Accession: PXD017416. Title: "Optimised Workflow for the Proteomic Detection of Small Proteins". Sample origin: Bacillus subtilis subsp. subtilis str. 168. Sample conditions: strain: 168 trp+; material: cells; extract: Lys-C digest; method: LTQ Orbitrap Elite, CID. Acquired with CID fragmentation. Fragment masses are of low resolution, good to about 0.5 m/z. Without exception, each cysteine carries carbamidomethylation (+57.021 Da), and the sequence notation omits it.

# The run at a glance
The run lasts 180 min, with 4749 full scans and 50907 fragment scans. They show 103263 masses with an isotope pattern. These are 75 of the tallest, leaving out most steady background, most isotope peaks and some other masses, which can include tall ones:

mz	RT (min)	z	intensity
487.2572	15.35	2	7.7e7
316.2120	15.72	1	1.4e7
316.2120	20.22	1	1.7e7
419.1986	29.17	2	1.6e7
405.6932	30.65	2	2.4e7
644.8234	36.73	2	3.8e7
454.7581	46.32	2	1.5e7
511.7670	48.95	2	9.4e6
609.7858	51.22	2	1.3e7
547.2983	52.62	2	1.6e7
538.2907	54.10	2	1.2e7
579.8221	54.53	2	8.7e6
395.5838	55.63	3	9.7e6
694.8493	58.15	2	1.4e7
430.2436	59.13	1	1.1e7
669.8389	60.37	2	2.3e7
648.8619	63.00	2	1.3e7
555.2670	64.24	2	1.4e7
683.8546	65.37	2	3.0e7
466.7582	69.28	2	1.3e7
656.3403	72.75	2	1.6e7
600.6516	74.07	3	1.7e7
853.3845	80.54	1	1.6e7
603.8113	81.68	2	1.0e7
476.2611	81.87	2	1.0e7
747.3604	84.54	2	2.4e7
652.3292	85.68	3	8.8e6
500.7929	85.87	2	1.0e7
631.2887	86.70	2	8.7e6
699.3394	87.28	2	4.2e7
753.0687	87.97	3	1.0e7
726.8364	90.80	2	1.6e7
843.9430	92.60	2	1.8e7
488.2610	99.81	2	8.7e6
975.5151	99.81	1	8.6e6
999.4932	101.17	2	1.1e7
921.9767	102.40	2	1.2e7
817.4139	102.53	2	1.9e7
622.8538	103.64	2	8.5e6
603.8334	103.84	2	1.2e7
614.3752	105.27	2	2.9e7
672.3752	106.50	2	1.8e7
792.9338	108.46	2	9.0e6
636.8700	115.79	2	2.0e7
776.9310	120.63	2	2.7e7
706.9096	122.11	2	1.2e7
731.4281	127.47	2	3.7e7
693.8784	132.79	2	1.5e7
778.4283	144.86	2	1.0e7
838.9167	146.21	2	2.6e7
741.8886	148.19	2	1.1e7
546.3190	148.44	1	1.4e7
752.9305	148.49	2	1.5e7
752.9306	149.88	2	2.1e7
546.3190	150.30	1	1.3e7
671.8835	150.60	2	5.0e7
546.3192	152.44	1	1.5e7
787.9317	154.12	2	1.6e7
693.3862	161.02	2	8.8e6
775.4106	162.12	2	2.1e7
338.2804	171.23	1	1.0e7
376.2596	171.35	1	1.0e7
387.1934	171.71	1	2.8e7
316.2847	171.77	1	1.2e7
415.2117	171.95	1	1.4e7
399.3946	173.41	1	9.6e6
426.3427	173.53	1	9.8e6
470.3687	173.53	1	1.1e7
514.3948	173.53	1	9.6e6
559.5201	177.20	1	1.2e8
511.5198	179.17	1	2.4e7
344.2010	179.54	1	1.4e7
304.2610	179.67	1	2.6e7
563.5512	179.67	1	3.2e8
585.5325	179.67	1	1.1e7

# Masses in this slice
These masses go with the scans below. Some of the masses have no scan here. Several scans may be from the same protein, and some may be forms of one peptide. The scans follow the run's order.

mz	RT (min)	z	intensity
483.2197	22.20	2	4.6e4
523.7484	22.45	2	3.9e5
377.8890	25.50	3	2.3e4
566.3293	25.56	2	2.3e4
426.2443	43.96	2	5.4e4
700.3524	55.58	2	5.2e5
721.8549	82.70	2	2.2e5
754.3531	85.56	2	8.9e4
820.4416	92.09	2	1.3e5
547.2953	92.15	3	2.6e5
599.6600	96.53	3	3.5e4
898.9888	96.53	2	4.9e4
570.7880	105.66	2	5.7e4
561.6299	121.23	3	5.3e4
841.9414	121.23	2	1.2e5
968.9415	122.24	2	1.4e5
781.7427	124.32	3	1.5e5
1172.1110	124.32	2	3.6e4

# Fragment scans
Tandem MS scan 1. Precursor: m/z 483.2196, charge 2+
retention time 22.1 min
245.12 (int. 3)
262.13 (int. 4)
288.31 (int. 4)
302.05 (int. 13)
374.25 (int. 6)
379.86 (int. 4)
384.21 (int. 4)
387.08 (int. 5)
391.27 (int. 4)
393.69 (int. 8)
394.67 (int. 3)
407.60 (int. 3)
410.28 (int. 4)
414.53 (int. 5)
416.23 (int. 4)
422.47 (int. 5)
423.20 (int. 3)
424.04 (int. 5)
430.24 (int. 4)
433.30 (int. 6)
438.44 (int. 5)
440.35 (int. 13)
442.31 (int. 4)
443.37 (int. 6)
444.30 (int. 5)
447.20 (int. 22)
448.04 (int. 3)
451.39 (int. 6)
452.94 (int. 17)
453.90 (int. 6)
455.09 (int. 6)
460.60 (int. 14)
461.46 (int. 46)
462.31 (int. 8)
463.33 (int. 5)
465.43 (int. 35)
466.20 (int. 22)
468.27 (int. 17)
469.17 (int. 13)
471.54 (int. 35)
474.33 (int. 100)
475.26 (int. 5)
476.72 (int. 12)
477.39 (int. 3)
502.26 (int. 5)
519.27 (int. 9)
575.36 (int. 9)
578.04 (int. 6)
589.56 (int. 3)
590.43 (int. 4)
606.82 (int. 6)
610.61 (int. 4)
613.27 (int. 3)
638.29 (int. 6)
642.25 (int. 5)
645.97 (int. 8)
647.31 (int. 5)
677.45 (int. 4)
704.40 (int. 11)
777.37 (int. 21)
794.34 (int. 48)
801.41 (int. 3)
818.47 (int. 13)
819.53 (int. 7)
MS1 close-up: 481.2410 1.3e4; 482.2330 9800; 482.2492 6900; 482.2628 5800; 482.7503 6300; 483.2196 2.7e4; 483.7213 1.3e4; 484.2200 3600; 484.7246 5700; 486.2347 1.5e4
Fragment assignments: 262.13 is y(2), 391.27 is y(3), 519.27 is y(4), 647.31 is y(5), 794.34 is y(6), 447.20 is b(3), 575.36 is b(4), 704.40 is b(5), 818.47 is b(6), 245.12 is y(2)-NH3, 502.26 is y(4)-NH3, 777.37 is y(6)-NH3, 430.24 is b(3)-NH3, 801.41 is b(6)-NH3, 474.33 is parent-H2O++, 448.04 is b(3) 13C, 819.53 is b(6) 13C
Likeliest peptide: (+43.01)-KFQQENE
Match probability: 80%
Alternative assignments: K(+43.01)FQQENE [10%]
The peaks do not settle the modification site.
Protein: Phosphoserine aminotransferase (serC, P80862)

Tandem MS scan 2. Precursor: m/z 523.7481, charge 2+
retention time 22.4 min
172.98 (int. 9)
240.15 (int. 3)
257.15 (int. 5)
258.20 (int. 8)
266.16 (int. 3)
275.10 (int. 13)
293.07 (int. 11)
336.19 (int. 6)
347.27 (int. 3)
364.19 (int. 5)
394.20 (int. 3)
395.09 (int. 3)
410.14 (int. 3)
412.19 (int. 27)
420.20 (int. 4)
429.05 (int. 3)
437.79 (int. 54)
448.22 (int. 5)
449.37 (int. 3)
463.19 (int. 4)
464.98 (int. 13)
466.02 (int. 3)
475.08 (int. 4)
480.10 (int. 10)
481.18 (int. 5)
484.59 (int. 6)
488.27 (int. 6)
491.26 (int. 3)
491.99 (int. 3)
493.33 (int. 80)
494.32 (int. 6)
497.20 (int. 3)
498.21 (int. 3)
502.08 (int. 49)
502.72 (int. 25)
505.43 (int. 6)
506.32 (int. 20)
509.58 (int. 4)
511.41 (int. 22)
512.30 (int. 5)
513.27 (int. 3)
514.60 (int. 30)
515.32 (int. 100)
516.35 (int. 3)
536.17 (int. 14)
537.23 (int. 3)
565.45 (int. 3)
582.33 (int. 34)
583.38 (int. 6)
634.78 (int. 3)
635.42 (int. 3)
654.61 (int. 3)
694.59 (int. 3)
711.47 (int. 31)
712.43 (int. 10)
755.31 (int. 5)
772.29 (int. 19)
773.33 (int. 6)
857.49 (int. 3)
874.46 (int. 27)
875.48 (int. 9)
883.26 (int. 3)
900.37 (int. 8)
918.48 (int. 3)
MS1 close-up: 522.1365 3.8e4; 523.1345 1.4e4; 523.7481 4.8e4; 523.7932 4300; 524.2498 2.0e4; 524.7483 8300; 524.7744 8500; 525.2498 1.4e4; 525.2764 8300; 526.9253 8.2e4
Fragment assignments: 275.10 is y(2), 412.19 is y(3), 511.41 is y(4), 582.33 is y(5), 711.47 is y(6), 874.46 is y(7), 437.79 is y(7)++, 172.98 is b(1), 336.19 is b(2), 536.17 is b(4), 772.29 is b(6), 900.37 is b(7), 257.15 is y(2)-H2O, 258.20 is y(2)-NH3, 394.20 is y(3)-H2O, 857.49 is y(7)-NH3, 883.26 is b(7)-NH3, 514.60 is parent-H2O++, 512.30 is y(4) 13C, 537.23 is b(4) 13C, 583.38 is y(5) 13C, 712.43 is y(6) 13C, 773.33 is b(6) 13C, 875.48 is y(7) 13C
Likeliest peptide: (+43.01)-EYEAVHQK
Match probability: 90%
Protein: Phosphoserine aminotransferase (serC, P80862)

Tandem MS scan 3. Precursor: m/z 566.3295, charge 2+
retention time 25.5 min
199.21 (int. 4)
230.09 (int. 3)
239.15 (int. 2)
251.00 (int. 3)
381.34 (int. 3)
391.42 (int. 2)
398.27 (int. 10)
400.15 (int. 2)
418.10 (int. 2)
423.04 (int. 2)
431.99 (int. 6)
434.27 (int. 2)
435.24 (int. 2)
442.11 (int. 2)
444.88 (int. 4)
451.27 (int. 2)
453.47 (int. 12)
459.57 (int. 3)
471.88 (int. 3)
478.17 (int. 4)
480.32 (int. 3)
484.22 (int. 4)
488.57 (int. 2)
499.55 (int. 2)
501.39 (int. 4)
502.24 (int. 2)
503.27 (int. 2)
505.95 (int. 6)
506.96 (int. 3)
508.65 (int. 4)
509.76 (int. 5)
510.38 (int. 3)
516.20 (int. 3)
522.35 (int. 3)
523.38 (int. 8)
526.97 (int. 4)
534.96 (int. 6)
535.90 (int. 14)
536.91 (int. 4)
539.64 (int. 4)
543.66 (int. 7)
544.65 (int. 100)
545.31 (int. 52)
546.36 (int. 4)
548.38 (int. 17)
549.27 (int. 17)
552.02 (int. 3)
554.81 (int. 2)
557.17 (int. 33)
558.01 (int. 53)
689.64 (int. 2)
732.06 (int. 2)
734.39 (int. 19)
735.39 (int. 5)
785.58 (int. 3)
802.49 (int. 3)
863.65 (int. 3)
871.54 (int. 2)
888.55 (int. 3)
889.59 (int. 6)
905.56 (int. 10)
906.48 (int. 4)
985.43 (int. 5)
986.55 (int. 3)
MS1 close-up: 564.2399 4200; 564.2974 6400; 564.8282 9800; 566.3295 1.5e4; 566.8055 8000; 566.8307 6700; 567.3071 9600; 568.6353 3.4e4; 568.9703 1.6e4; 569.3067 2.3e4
Fragment assignments: 484.22 is y(4), 734.39 is y(6), 905.56 is y(7), 453.47 is y(7)++, 398.27 is b(3), 985.43 is b(8), 888.55 is y(7)-NH3, 381.34 is b(3)-NH3, 199.21 is a(2), 557.17 is parent-H2O++, 735.39 is y(6) 13C, 906.48 is y(7) 13C, 986.55 is b(8) 13C
Likeliest peptide: ILK(+43.01)YSTHVK
Match probability: 90%
Protein: Phosphoserine aminotransferase (serC, P80862)

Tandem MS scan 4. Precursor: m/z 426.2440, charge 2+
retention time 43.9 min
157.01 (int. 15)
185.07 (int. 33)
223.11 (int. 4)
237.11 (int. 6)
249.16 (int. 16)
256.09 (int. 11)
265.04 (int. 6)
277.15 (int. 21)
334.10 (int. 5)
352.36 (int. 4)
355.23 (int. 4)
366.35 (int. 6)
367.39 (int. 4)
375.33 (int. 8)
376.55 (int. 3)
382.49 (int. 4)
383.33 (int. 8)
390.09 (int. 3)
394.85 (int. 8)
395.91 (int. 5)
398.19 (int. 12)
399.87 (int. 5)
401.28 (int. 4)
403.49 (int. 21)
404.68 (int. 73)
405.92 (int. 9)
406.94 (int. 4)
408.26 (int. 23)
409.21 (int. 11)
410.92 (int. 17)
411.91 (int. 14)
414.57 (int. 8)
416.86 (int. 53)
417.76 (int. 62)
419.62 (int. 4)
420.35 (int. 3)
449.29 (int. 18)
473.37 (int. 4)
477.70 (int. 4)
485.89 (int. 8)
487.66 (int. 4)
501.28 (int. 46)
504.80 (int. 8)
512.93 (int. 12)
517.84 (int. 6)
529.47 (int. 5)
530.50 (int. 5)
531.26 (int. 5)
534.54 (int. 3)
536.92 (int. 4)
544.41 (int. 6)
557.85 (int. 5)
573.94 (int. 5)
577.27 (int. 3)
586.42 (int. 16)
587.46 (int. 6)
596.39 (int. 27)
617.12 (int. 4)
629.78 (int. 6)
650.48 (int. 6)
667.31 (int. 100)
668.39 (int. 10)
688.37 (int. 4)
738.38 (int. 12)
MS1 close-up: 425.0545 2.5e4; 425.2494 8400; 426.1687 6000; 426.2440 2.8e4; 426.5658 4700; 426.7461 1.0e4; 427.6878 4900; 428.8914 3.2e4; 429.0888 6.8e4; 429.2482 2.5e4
Fragment assignments: 449.29 is y(3), 596.39 is y(4), 667.31 is y(5), 738.38 is y(6), 185.07 is b(2), 256.09 is b(3), 688.37 is b(6)-NH3, 157.01 is a(2), 416.86 is parent-H2O++, 668.39 is y(5) 13C
Likeliest peptide: LAAFMK(+43.01)K
Match probability: 85%
Alternative assignments: anything else [15%]
Protein: Phosphoserine aminotransferase (serC, P80862)

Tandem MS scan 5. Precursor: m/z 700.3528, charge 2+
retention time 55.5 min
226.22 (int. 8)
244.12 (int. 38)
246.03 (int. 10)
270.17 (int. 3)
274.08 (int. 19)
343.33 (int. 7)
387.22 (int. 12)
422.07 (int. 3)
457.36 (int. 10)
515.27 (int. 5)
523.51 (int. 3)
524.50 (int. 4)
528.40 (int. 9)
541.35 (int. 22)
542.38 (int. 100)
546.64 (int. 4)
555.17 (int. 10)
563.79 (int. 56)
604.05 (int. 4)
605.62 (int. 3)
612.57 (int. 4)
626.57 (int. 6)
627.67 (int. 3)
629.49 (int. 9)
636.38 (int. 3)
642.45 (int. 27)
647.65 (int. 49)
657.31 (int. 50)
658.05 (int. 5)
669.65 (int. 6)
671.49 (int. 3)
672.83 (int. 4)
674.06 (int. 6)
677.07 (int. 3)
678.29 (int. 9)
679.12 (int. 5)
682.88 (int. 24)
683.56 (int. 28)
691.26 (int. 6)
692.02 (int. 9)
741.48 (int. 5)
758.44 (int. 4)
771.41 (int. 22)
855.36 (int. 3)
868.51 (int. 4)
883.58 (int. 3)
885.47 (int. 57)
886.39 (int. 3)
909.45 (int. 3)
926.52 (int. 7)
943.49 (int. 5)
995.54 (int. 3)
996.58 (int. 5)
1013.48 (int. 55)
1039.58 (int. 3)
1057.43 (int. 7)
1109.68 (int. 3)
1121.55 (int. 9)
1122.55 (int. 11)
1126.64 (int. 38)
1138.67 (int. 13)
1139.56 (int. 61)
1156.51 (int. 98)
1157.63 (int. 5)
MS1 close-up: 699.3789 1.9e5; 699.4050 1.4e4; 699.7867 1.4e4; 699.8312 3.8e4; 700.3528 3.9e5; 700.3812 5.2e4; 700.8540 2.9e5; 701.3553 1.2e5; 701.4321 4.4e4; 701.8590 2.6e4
Fragment assignments: 244.12 is y(2), 343.33 is y(3), 457.36 is y(4), 528.40 is y(5), 642.45 is y(6), 771.41 is y(7), 885.47 is y(8), 1013.48 is y(9), 1126.64 is y(10), 563.79 is y(10)++, 657.31 is y(11)++, 274.08 is b(2), 387.22 is b(3), 515.27 is b(4), 629.49 is b(5), 758.44 is b(6), 943.49 is b(8), 1057.43 is b(9), 1156.51 is b(10), 226.22 is y(2)-H2O, 868.51 is y(8)-NH3, 995.54 is y(9)-H2O, 996.58 is y(9)-NH3, 741.48 is b(6)-NH3, 855.36 is b(7)-NH3, 926.52 is b(8)-NH3, 1039.58 is b(9)-H2O, 1138.67 is b(10)-H2O, 1139.56 is b(10)-NH3, 246.03 is a(2), 886.39 is y(8) 13C, 1157.63 is b(10) 13C
Likeliest peptide: SWLQNENANVPK
Match probability: 99%
Protein: Phosphoserine aminotransferase (serC, P80862)

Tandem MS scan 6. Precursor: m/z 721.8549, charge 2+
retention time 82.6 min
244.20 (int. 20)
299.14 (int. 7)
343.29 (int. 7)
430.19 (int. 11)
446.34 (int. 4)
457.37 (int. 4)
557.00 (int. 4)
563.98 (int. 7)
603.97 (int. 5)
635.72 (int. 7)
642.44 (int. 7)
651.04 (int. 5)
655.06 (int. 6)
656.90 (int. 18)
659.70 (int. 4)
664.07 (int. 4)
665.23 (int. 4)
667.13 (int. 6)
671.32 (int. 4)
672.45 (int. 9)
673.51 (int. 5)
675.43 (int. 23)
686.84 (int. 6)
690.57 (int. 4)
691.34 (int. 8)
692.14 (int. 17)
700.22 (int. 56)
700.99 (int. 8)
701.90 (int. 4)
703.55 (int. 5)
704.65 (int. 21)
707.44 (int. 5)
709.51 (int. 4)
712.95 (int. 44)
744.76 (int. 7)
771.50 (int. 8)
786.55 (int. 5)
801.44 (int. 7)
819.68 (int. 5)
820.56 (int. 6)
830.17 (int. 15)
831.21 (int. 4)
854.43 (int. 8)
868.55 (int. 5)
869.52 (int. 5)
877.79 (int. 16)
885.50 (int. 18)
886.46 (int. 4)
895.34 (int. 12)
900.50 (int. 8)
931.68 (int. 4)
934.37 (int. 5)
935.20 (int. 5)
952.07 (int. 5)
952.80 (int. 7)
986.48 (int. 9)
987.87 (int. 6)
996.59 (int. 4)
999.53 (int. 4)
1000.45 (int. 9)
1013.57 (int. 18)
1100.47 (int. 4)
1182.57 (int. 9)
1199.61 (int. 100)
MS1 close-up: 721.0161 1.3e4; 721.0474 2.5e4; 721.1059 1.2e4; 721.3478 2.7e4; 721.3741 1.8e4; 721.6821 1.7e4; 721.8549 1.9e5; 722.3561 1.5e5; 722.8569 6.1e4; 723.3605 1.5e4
Against scan 5, the neutral mass is about 43.00 Da heavier. Recurring here: scan 5's y(3), y(4), y(6), y(7), y(8), y(9), y(10)++ and y(11)++. Moved by the same mass: that scan's b(3) to 430.19, b(5) to 672.45, b(6) to 801.44, b(8) to 986.48, b(9) to 1100.47.
Fragment assignments: 244.20 is y(2), 343.29 is y(3), 457.37 is y(4), 642.44 is y(6), 771.50 is y(7), 885.50 is y(8), 1013.57 is y(9), 563.98 is y(10)++, 656.90 is y(11)++, 430.19 is b(3), 672.45 is b(5), 801.44 is b(6), 986.48 is b(8), 1100.47 is b(9), 1199.61 is b(10), 868.55 is y(8)-NH3, 996.59 is y(9)-NH3, 299.14 is b(2)-H2O, 1182.57 is b(10)-NH3, 712.95 is parent-H2O++, 673.51 is b(5) 13C, 886.46 is y(8) 13C
Likeliest peptide: (+43.01)-SWLQNENANVPK
Match probability: 90%
Protein: Phosphoserine aminotransferase (serC, P80862)

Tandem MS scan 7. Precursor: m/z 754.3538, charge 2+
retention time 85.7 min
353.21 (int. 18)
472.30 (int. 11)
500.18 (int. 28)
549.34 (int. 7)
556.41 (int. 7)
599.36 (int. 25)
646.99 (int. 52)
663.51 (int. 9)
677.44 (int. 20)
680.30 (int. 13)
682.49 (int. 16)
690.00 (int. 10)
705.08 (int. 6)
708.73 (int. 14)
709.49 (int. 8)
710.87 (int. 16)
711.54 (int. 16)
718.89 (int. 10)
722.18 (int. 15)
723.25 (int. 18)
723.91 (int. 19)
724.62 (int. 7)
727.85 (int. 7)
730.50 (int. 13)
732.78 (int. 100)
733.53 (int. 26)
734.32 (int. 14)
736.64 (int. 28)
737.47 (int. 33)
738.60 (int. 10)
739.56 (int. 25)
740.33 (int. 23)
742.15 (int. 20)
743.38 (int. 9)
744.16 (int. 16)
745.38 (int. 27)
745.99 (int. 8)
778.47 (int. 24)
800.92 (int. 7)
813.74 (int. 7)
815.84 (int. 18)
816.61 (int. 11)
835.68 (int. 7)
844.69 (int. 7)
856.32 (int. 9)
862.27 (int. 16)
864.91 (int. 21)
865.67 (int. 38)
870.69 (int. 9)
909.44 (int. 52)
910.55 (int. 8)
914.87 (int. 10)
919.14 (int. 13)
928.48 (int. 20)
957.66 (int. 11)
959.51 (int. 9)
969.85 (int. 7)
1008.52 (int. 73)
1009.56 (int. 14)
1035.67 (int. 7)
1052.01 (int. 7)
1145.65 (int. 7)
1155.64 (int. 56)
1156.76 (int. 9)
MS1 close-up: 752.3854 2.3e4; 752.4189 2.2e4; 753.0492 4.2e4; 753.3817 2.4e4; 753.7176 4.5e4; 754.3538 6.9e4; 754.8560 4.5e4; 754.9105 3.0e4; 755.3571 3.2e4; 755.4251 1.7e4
Fragment assignments: 549.34 is y(4), 677.44 is y(6), 778.47 is y(7), 909.44 is y(8), 1008.52 is y(9), 1155.64 is y(10), 646.99 is y(11)++, 682.49 is y(12)++, 353.21 is b(3), 500.18 is b(4), 599.36 is b(5), 730.50 is b(6), 959.51 is b(9), 1145.65 is b(10), 472.30 is a(4), 745.38 is parent-H2O++, 910.55 is y(8) 13C, 1009.56 is y(9) 13C, 1156.76 is y(10) 13C
Likeliest peptide: (+43.01)-TAHFVMTGAWSEK
Match probability: 85%
Alternative assignments: anything else [15%]
Protein: Phosphoserine aminotransferase (serC, P80862)

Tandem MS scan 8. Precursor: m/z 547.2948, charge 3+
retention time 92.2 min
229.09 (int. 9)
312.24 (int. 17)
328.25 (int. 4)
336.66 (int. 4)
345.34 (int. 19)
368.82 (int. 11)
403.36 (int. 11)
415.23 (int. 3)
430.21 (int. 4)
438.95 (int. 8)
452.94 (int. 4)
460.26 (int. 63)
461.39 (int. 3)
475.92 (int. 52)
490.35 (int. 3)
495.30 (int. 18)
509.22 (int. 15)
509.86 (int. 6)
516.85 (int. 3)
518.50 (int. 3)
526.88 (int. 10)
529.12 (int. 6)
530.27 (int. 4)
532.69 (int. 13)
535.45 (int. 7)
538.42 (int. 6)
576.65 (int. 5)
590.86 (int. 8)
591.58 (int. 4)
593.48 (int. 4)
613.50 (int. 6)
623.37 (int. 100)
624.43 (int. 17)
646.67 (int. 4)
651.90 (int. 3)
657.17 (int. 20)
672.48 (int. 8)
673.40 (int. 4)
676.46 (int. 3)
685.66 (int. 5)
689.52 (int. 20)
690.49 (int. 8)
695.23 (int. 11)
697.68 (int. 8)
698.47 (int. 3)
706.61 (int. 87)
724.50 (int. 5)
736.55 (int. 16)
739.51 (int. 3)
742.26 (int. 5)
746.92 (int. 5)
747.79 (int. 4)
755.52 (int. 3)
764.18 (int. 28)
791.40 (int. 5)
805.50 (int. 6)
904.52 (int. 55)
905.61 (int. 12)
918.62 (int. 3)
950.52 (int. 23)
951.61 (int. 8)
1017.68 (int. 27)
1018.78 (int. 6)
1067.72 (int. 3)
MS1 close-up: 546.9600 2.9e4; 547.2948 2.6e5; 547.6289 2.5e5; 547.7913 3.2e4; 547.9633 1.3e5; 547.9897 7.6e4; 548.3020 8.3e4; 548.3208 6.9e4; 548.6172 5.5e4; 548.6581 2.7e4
Fragment assignments: 460.26 is y(5), 623.37 is y(6), 312.24 is y(6)++, 736.55 is y(7), 368.82 is y(7)++, 950.52 is y(9), 475.92 is y(9)++, 613.50 is y(11)++, 657.17 is y(12)++, 706.61 is y(13)++, 764.18 is y(14)++, 229.09 is b(2), 415.23 is b(4), 805.50 is b(7), 904.52 is b(8), 452.94 is b(8)++, 1017.68 is b(9), 509.22 is b(9)++, 590.86 is b(10)++, 672.48 is b(6)-H2O, 403.36 is y(4) or b(7)++, 461.39 is y(5) 13C, 624.43 is y(6) 13C, 905.61 is b(8) 13C, 951.61 is y(9) 13C, 1018.78 is b(9) 13C
Likeliest peptide: IDVSKFDVIYGGAQK
Match probability: 99%
Protein: Phosphoserine aminotransferase (serC, P80862)

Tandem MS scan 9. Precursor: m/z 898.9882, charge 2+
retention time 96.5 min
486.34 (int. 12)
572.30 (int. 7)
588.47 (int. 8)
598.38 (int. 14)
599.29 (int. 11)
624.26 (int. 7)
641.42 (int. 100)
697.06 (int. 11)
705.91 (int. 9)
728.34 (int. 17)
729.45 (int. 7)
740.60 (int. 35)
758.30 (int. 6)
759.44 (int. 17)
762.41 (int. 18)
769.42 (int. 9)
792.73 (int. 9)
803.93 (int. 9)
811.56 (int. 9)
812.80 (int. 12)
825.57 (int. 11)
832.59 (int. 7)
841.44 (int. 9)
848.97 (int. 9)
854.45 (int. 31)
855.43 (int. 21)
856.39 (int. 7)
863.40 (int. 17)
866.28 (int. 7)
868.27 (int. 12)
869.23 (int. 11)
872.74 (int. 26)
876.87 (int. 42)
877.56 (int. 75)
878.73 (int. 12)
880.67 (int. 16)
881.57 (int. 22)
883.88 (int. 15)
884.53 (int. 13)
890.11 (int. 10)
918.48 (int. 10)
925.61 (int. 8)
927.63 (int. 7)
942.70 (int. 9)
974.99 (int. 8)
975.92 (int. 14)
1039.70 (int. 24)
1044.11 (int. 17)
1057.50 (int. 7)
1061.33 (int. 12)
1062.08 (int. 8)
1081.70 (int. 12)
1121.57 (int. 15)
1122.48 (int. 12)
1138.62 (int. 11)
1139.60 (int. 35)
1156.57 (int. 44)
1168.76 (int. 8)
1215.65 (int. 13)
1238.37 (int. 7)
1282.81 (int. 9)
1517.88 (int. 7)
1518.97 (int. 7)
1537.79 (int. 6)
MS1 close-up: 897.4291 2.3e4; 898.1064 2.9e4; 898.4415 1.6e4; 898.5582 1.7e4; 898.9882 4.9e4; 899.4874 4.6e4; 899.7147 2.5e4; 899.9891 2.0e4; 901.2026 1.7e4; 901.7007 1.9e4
Compared with scan 5, the neutral mass is about 397.27 Da heavier. Recurring here: that scan's b(6), b(9) and b(10). Shifted by that mass: that scan's y(2) to 641.42 (y(5) here), y(3) to 740.60 (y(6) here), y(4) to 854.45 (y(7) here), y(5) to 925.61 (y(8) here), y(6) to 1039.70 (y(9) here).
Fragment assignments: 641.42 is y(5), 740.60 is y(6), 854.45 is y(7), 925.61 is y(8), 1039.70 is y(9), 1168.76 is y(10), 1282.81 is y(11), 705.91 is y(12)++, 762.41 is y(13)++, 758.30 is b(6), 1057.50 is b(9), 1156.57 is b(10), 1537.79 is b(13), 624.26 is y(5)-NH3, 1138.62 is b(10)-H2O, 1139.60 is b(10)-NH3, 890.11 is parent-H2O++
Likeliest peptide: SWLQNENANVPK(+43.01)ILK
Match probability: 85%
Alternative assignments: anything else [15%]
Protein: Phosphoserine aminotransferase (serC, P80862)

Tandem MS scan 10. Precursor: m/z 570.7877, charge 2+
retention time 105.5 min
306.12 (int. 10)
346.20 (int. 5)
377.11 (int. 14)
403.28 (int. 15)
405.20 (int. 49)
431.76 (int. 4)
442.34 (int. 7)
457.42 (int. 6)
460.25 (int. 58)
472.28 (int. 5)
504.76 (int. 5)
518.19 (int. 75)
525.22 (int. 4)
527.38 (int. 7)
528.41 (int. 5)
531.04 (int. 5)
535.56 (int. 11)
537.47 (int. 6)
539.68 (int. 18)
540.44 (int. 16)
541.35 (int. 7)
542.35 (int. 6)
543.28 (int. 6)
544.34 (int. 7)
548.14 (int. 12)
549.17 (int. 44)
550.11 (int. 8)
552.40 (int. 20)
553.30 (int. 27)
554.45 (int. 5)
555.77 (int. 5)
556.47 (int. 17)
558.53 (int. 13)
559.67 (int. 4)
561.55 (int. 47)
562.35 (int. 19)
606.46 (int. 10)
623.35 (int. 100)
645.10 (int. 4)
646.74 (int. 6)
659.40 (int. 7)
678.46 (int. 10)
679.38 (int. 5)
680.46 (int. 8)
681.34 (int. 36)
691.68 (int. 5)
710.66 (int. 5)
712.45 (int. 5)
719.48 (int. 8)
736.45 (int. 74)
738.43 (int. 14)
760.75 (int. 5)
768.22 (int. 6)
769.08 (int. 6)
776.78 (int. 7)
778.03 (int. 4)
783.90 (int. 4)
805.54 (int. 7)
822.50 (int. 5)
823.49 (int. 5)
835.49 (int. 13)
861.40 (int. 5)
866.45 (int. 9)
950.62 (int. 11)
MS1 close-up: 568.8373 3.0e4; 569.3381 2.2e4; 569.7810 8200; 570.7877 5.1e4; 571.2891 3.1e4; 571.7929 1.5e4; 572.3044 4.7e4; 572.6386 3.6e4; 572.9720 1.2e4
Against scan 8, this peptide measures about 499.30 Da lighter. The peaks in common include scan 8's y(5), y(6), y(7) and y(9). Moved by the same mass: scan 8's b(7) to 306.12 (b(2) here), b(8) to 405.20 (b(3) here), b(9) to 518.19 (b(4) here).
Fragment assignments: 346.20 is y(3), 403.28 is y(4), 460.25 is y(5), 623.35 is y(6), 736.45 is y(7), 835.49 is y(8), 950.62 is y(9), 306.12 is b(2), 405.20 is b(3), 518.19 is b(4), 681.34 is b(5), 738.43 is b(6), 866.45 is b(8), 719.48 is y(7)-NH3, 377.11 is a(3), 561.55 is parent-H2O++
Likeliest peptide: (+43.01)-FDVIYGGAQK
Match probability: 90%
Protein: Phosphoserine aminotransferase (serC, P80862)

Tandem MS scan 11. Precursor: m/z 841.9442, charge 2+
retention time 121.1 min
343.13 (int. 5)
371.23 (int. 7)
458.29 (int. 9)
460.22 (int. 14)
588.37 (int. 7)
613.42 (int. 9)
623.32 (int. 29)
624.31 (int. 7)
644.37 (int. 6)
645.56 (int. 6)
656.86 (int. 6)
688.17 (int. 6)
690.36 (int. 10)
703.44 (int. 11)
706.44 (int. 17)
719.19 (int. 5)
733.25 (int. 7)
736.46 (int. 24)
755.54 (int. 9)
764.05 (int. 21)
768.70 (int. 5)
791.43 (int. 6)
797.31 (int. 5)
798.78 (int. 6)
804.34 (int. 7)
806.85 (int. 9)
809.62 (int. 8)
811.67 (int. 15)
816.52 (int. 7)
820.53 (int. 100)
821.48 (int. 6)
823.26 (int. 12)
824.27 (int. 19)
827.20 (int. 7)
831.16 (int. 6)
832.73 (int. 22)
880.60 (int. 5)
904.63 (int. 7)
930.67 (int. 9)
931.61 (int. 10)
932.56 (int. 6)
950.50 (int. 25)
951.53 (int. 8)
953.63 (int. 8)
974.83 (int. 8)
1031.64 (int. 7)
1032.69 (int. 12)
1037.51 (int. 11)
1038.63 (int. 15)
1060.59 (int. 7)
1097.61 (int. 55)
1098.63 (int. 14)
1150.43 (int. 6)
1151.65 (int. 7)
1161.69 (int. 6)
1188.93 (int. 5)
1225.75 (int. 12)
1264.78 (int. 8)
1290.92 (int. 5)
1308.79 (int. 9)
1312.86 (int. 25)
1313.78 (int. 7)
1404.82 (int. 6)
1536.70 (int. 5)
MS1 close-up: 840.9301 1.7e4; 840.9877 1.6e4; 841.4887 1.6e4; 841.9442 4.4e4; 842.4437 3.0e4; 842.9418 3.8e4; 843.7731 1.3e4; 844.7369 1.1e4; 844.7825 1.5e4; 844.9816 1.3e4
Against scan 8, this peptide measures about 43.01 Da heavier. Shared peaks include scan 8's y(5), y(6), y(7), y(9), y(11)++, y(12)++, y(13)++ and y(14)++. Shifted by that mass: that scan's b(4) to 458.29, b(9) to 1060.59.
Fragment assignments: 460.22 is y(5), 623.32 is y(6), 736.46 is y(7), 950.50 is y(9), 1097.61 is y(10), 1225.75 is y(11), 613.42 is y(11)++, 1312.86 is y(12), 656.86 is y(12)++, 706.44 is y(13)++, 764.05 is y(14)++, 371.23 is b(3), 458.29 is b(4), 1060.59 is b(9), 1536.70 is b(14), 343.13 is a(3), 820.53 is a(7), 624.31 is y(6) 13C, 951.53 is y(9) 13C, 1098.63 is y(10) 13C, 1313.78 is y(12) 13C
Likeliest peptide: (+43.01)-IDVSKFDVIYGGAQK
Match probability: 90%
Protein: Phosphoserine aminotransferase (serC, P80862)

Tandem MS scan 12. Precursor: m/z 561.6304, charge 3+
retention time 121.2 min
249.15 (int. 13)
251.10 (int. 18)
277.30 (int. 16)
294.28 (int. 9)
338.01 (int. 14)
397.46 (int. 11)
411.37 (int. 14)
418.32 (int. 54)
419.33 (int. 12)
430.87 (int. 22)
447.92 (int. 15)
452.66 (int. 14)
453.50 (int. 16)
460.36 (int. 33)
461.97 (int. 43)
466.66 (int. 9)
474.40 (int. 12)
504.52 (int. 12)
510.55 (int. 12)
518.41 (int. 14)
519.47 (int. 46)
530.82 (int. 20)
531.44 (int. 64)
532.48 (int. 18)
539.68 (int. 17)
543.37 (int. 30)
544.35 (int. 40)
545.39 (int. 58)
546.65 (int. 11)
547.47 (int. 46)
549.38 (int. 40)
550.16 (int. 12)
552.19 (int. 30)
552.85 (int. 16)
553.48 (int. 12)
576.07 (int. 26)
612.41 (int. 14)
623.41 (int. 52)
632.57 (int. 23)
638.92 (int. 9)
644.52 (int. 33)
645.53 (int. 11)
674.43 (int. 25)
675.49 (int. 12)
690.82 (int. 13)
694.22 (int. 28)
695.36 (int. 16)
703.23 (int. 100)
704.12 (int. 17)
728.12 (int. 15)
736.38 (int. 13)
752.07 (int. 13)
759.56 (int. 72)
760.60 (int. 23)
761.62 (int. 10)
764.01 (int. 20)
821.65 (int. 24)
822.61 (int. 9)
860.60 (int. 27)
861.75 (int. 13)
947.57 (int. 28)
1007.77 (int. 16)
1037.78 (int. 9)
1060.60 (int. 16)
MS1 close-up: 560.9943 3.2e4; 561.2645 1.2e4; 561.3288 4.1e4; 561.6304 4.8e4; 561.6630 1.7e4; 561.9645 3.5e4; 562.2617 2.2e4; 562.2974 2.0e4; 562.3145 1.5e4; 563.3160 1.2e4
Fragment assignments: 460.36 is y(5), 623.41 is y(6), 736.38 is y(7), 418.32 is y(8)++, 549.38 is y(10)++, 764.01 is y(14)++, 947.57 is b(8), 474.40 is b(8)++, 1060.60 is b(9), 530.82 is b(9)++, 612.41 is b(10)++
Likeliest peptide: (+43.01)-IDVSKFDVIYGGAQK
Match probability: 25%
Alternative assignments: IDVSK(+43.01)FDVIYGGAQK [10%]; anything else [65%]
The peaks do not settle the modification site.
Protein: Phosphoserine aminotransferase (serC, P80862), if the peptide is right

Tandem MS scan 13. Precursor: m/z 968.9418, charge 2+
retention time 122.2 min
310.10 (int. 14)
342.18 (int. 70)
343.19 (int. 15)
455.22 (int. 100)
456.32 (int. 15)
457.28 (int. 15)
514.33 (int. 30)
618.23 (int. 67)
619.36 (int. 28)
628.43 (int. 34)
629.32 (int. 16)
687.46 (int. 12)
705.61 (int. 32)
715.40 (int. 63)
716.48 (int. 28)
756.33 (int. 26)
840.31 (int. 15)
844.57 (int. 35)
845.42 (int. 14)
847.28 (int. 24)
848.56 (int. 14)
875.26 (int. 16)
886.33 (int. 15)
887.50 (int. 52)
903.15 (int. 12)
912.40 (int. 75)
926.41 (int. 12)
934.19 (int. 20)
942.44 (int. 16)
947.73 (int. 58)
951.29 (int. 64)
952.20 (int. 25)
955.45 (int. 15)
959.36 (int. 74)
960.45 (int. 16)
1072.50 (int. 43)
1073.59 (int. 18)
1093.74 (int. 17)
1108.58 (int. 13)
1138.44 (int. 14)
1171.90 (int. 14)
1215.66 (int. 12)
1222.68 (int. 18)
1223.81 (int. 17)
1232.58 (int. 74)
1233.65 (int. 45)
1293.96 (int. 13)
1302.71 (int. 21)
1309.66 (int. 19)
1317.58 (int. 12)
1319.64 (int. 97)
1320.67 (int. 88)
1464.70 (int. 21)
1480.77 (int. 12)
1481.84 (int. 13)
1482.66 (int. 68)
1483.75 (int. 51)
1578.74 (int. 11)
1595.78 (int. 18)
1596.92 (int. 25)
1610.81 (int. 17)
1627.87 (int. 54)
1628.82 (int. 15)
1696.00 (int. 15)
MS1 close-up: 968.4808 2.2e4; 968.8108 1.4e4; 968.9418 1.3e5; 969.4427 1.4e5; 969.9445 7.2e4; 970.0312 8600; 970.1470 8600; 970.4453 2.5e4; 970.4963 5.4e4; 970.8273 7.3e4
Fragment assignments: 310.10 is y(2), 457.28 is y(3), 514.33 is y(4), 628.43 is y(5), 715.40 is y(6), 844.57 is y(7), 959.36 is y(8), 1072.50 is y(9), 1232.58 is y(10), 1319.64 is y(11), 1482.66 is y(12), 1595.78 is y(13), 912.40 is y(15)++, 342.18 is b(3), 455.22 is b(4), 618.23 is b(5), 705.61 is b(6), 1093.74 is b(9), 1222.68 is b(10), 1309.66 is b(11), 1480.77 is b(13), 1627.87 is b(14), 942.44 is y(8)-NH3, 1464.70 is y(12)-H2O, 1578.74 is y(13)-NH3, 903.15 is y(15)-H2O++, 687.46 is b(6)-H2O, 1610.81 is b(14)-NH3, 456.32 is b(4) 13C, 619.36 is b(5) 13C, 629.32 is y(5) 13C, 716.48 is y(6) 13C, 845.42 is y(7) 13C, 960.45 is y(8) 13C, 1073.59 is y(9) 13C, 1223.81 is b(10) 13C, 1233.65 is y(10) 13C, 1320.67 is y(11) 13C, 1481.84 is b(13) 13C, 1483.75 is y(12) 13C, 1628.82 is b(14) 13C
Likeliest peptide: (+43.01)-AQVLYSCIDESNGFYK
Match probability: 90%
Protein: Phosphoserine aminotransferase (serC, P80862)

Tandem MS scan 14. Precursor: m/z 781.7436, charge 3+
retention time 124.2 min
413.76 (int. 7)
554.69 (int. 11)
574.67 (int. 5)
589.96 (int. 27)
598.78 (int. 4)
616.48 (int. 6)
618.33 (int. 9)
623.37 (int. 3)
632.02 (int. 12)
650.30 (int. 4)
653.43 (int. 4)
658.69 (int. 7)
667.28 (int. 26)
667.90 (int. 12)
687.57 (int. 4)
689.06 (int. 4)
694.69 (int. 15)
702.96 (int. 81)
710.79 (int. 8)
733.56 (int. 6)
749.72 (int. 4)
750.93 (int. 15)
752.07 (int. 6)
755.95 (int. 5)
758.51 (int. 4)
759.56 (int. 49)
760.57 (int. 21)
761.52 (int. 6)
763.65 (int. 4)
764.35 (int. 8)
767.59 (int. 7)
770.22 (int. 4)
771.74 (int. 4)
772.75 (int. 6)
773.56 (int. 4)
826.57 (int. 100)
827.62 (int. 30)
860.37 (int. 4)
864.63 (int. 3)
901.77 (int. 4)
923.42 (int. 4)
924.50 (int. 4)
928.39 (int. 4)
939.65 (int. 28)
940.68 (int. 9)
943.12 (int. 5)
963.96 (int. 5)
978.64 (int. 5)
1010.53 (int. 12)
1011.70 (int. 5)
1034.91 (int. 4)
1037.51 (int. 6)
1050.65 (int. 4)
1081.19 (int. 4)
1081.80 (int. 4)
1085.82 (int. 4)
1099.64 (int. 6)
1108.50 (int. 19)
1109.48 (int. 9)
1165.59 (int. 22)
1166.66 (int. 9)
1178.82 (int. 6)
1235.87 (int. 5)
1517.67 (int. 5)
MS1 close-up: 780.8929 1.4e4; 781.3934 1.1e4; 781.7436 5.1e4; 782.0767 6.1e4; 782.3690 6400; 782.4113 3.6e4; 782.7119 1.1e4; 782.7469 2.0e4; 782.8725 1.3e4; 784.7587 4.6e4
Fragment assignments: -
Likeliest peptide: not identified

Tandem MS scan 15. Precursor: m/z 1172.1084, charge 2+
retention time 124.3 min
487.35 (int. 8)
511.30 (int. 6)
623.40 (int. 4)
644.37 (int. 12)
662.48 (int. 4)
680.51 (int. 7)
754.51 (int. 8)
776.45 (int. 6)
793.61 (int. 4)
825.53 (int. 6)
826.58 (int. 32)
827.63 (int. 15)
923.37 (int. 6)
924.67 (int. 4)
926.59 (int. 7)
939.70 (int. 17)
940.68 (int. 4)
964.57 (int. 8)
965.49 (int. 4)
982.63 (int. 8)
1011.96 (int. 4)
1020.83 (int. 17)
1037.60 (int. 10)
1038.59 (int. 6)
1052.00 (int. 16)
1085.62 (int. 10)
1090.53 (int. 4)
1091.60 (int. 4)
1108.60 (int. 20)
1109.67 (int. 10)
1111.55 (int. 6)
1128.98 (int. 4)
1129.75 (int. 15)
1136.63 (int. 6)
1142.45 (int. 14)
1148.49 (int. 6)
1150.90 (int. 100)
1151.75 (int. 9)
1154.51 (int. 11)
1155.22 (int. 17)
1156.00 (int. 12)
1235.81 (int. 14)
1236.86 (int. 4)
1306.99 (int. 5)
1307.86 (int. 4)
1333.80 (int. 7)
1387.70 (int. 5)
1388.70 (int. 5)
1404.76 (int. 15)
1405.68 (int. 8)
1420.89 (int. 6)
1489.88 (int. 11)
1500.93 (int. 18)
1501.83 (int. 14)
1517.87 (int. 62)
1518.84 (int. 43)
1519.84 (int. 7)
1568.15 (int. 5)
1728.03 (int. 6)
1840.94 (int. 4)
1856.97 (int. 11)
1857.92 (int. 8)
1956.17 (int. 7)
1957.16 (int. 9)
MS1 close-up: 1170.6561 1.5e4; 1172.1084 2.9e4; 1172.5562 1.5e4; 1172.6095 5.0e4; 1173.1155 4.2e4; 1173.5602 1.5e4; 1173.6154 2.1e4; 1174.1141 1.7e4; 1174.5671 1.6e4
Fragment assignments: 487.35 is y(4), 826.58 is y(7), 939.70 is y(8), 1235.81 is y(12), 1306.99 is y(13), 1420.89 is y(14), 1020.83 is y(19)++, 662.48 is b(5), 776.45 is b(6), 923.37 is b(7), 1037.60 is b(8), 1108.60 is b(9), 1333.80 is b(12), 1404.76 is b(13), 1517.87 is b(14), 1728.03 is b(16), 1856.97 is b(17), 1956.17 is b(18), 644.37 is b(5)-H2O, 1090.53 is b(9)-H2O, 1148.49 is b(10)-NH3, 1387.70 is b(13)-NH3, 1500.93 is b(14)-NH3, 1489.88 is a(14), 827.63 is y(7) 13C, 940.68 is y(8) 13C, 1038.59 is b(8) 13C, 1109.67 is b(9) 13C, 1236.86 is y(12) 13C, 1307.86 is y(13) 13C, 1388.70 is b(13)-NH3 13C, 1405.68 is b(13) 13C, 1501.83 is b(14)-NH3 13C, 1518.84 is b(14) 13C, 1857.92 is b(17) 13C, 1957.16 is b(18) 13C
Likeliest peptide: (+43.01)-MERTTNFNAGPAALPLEVLQK
Match probability: 80%
Alternative assignments: anything else [20%]
Protein: Phosphoserine aminotransferase (serC, P80862), if the peptide is right

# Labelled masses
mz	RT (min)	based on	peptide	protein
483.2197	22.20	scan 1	(+43.01)-KFQQENE (site uncertain)	serC
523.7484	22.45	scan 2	(+43.01)-EYEAVHQK	serC
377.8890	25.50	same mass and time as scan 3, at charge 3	ILK(+43.01)YSTHVK	serC
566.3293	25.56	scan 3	ILK(+43.01)YSTHVK	serC
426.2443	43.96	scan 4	LAAFMK(+43.01)K	serC
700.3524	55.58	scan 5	SWLQNENANVPK	serC
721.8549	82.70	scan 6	(+43.01)-SWLQNENANVPK	serC
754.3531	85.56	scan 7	(+43.01)-TAHFVMTGAWSEK	serC
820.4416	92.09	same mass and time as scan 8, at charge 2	IDVSKFDVIYGGAQK	serC
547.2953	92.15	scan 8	IDVSKFDVIYGGAQK	serC
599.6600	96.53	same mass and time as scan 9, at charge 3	SWLQNENANVPK(+43.01)ILK	serC
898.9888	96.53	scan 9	SWLQNENANVPK(+43.01)ILK	serC
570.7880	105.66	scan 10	(+43.01)-FDVIYGGAQK	serC
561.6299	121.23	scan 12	(+43.01)-IDVSKFDVIYGGAQK (only a guess)	serC, if the peptide is right
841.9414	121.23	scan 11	(+43.01)-IDVSKFDVIYGGAQK	serC
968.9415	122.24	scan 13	(+43.01)-AQVLYSCIDESNGFYK	serC
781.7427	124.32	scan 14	unlabelled	-
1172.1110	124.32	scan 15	(+43.01)-MERTTNFNAGPAALPLEVLQK (uncertain)	serC, if the peptide is right

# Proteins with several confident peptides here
- Scans 1, 2, 3, 4, 5, 6, 7, 8, 9, 10, 11 and 13: 10 peptides of Phosphoserine aminotransferase (serC, P80862). These scans cover residues 45-52, 93-105, 180-194, 209-229, 269-284 and 347-359 of its 359 residues. Scans 12 and 15 may belong here too.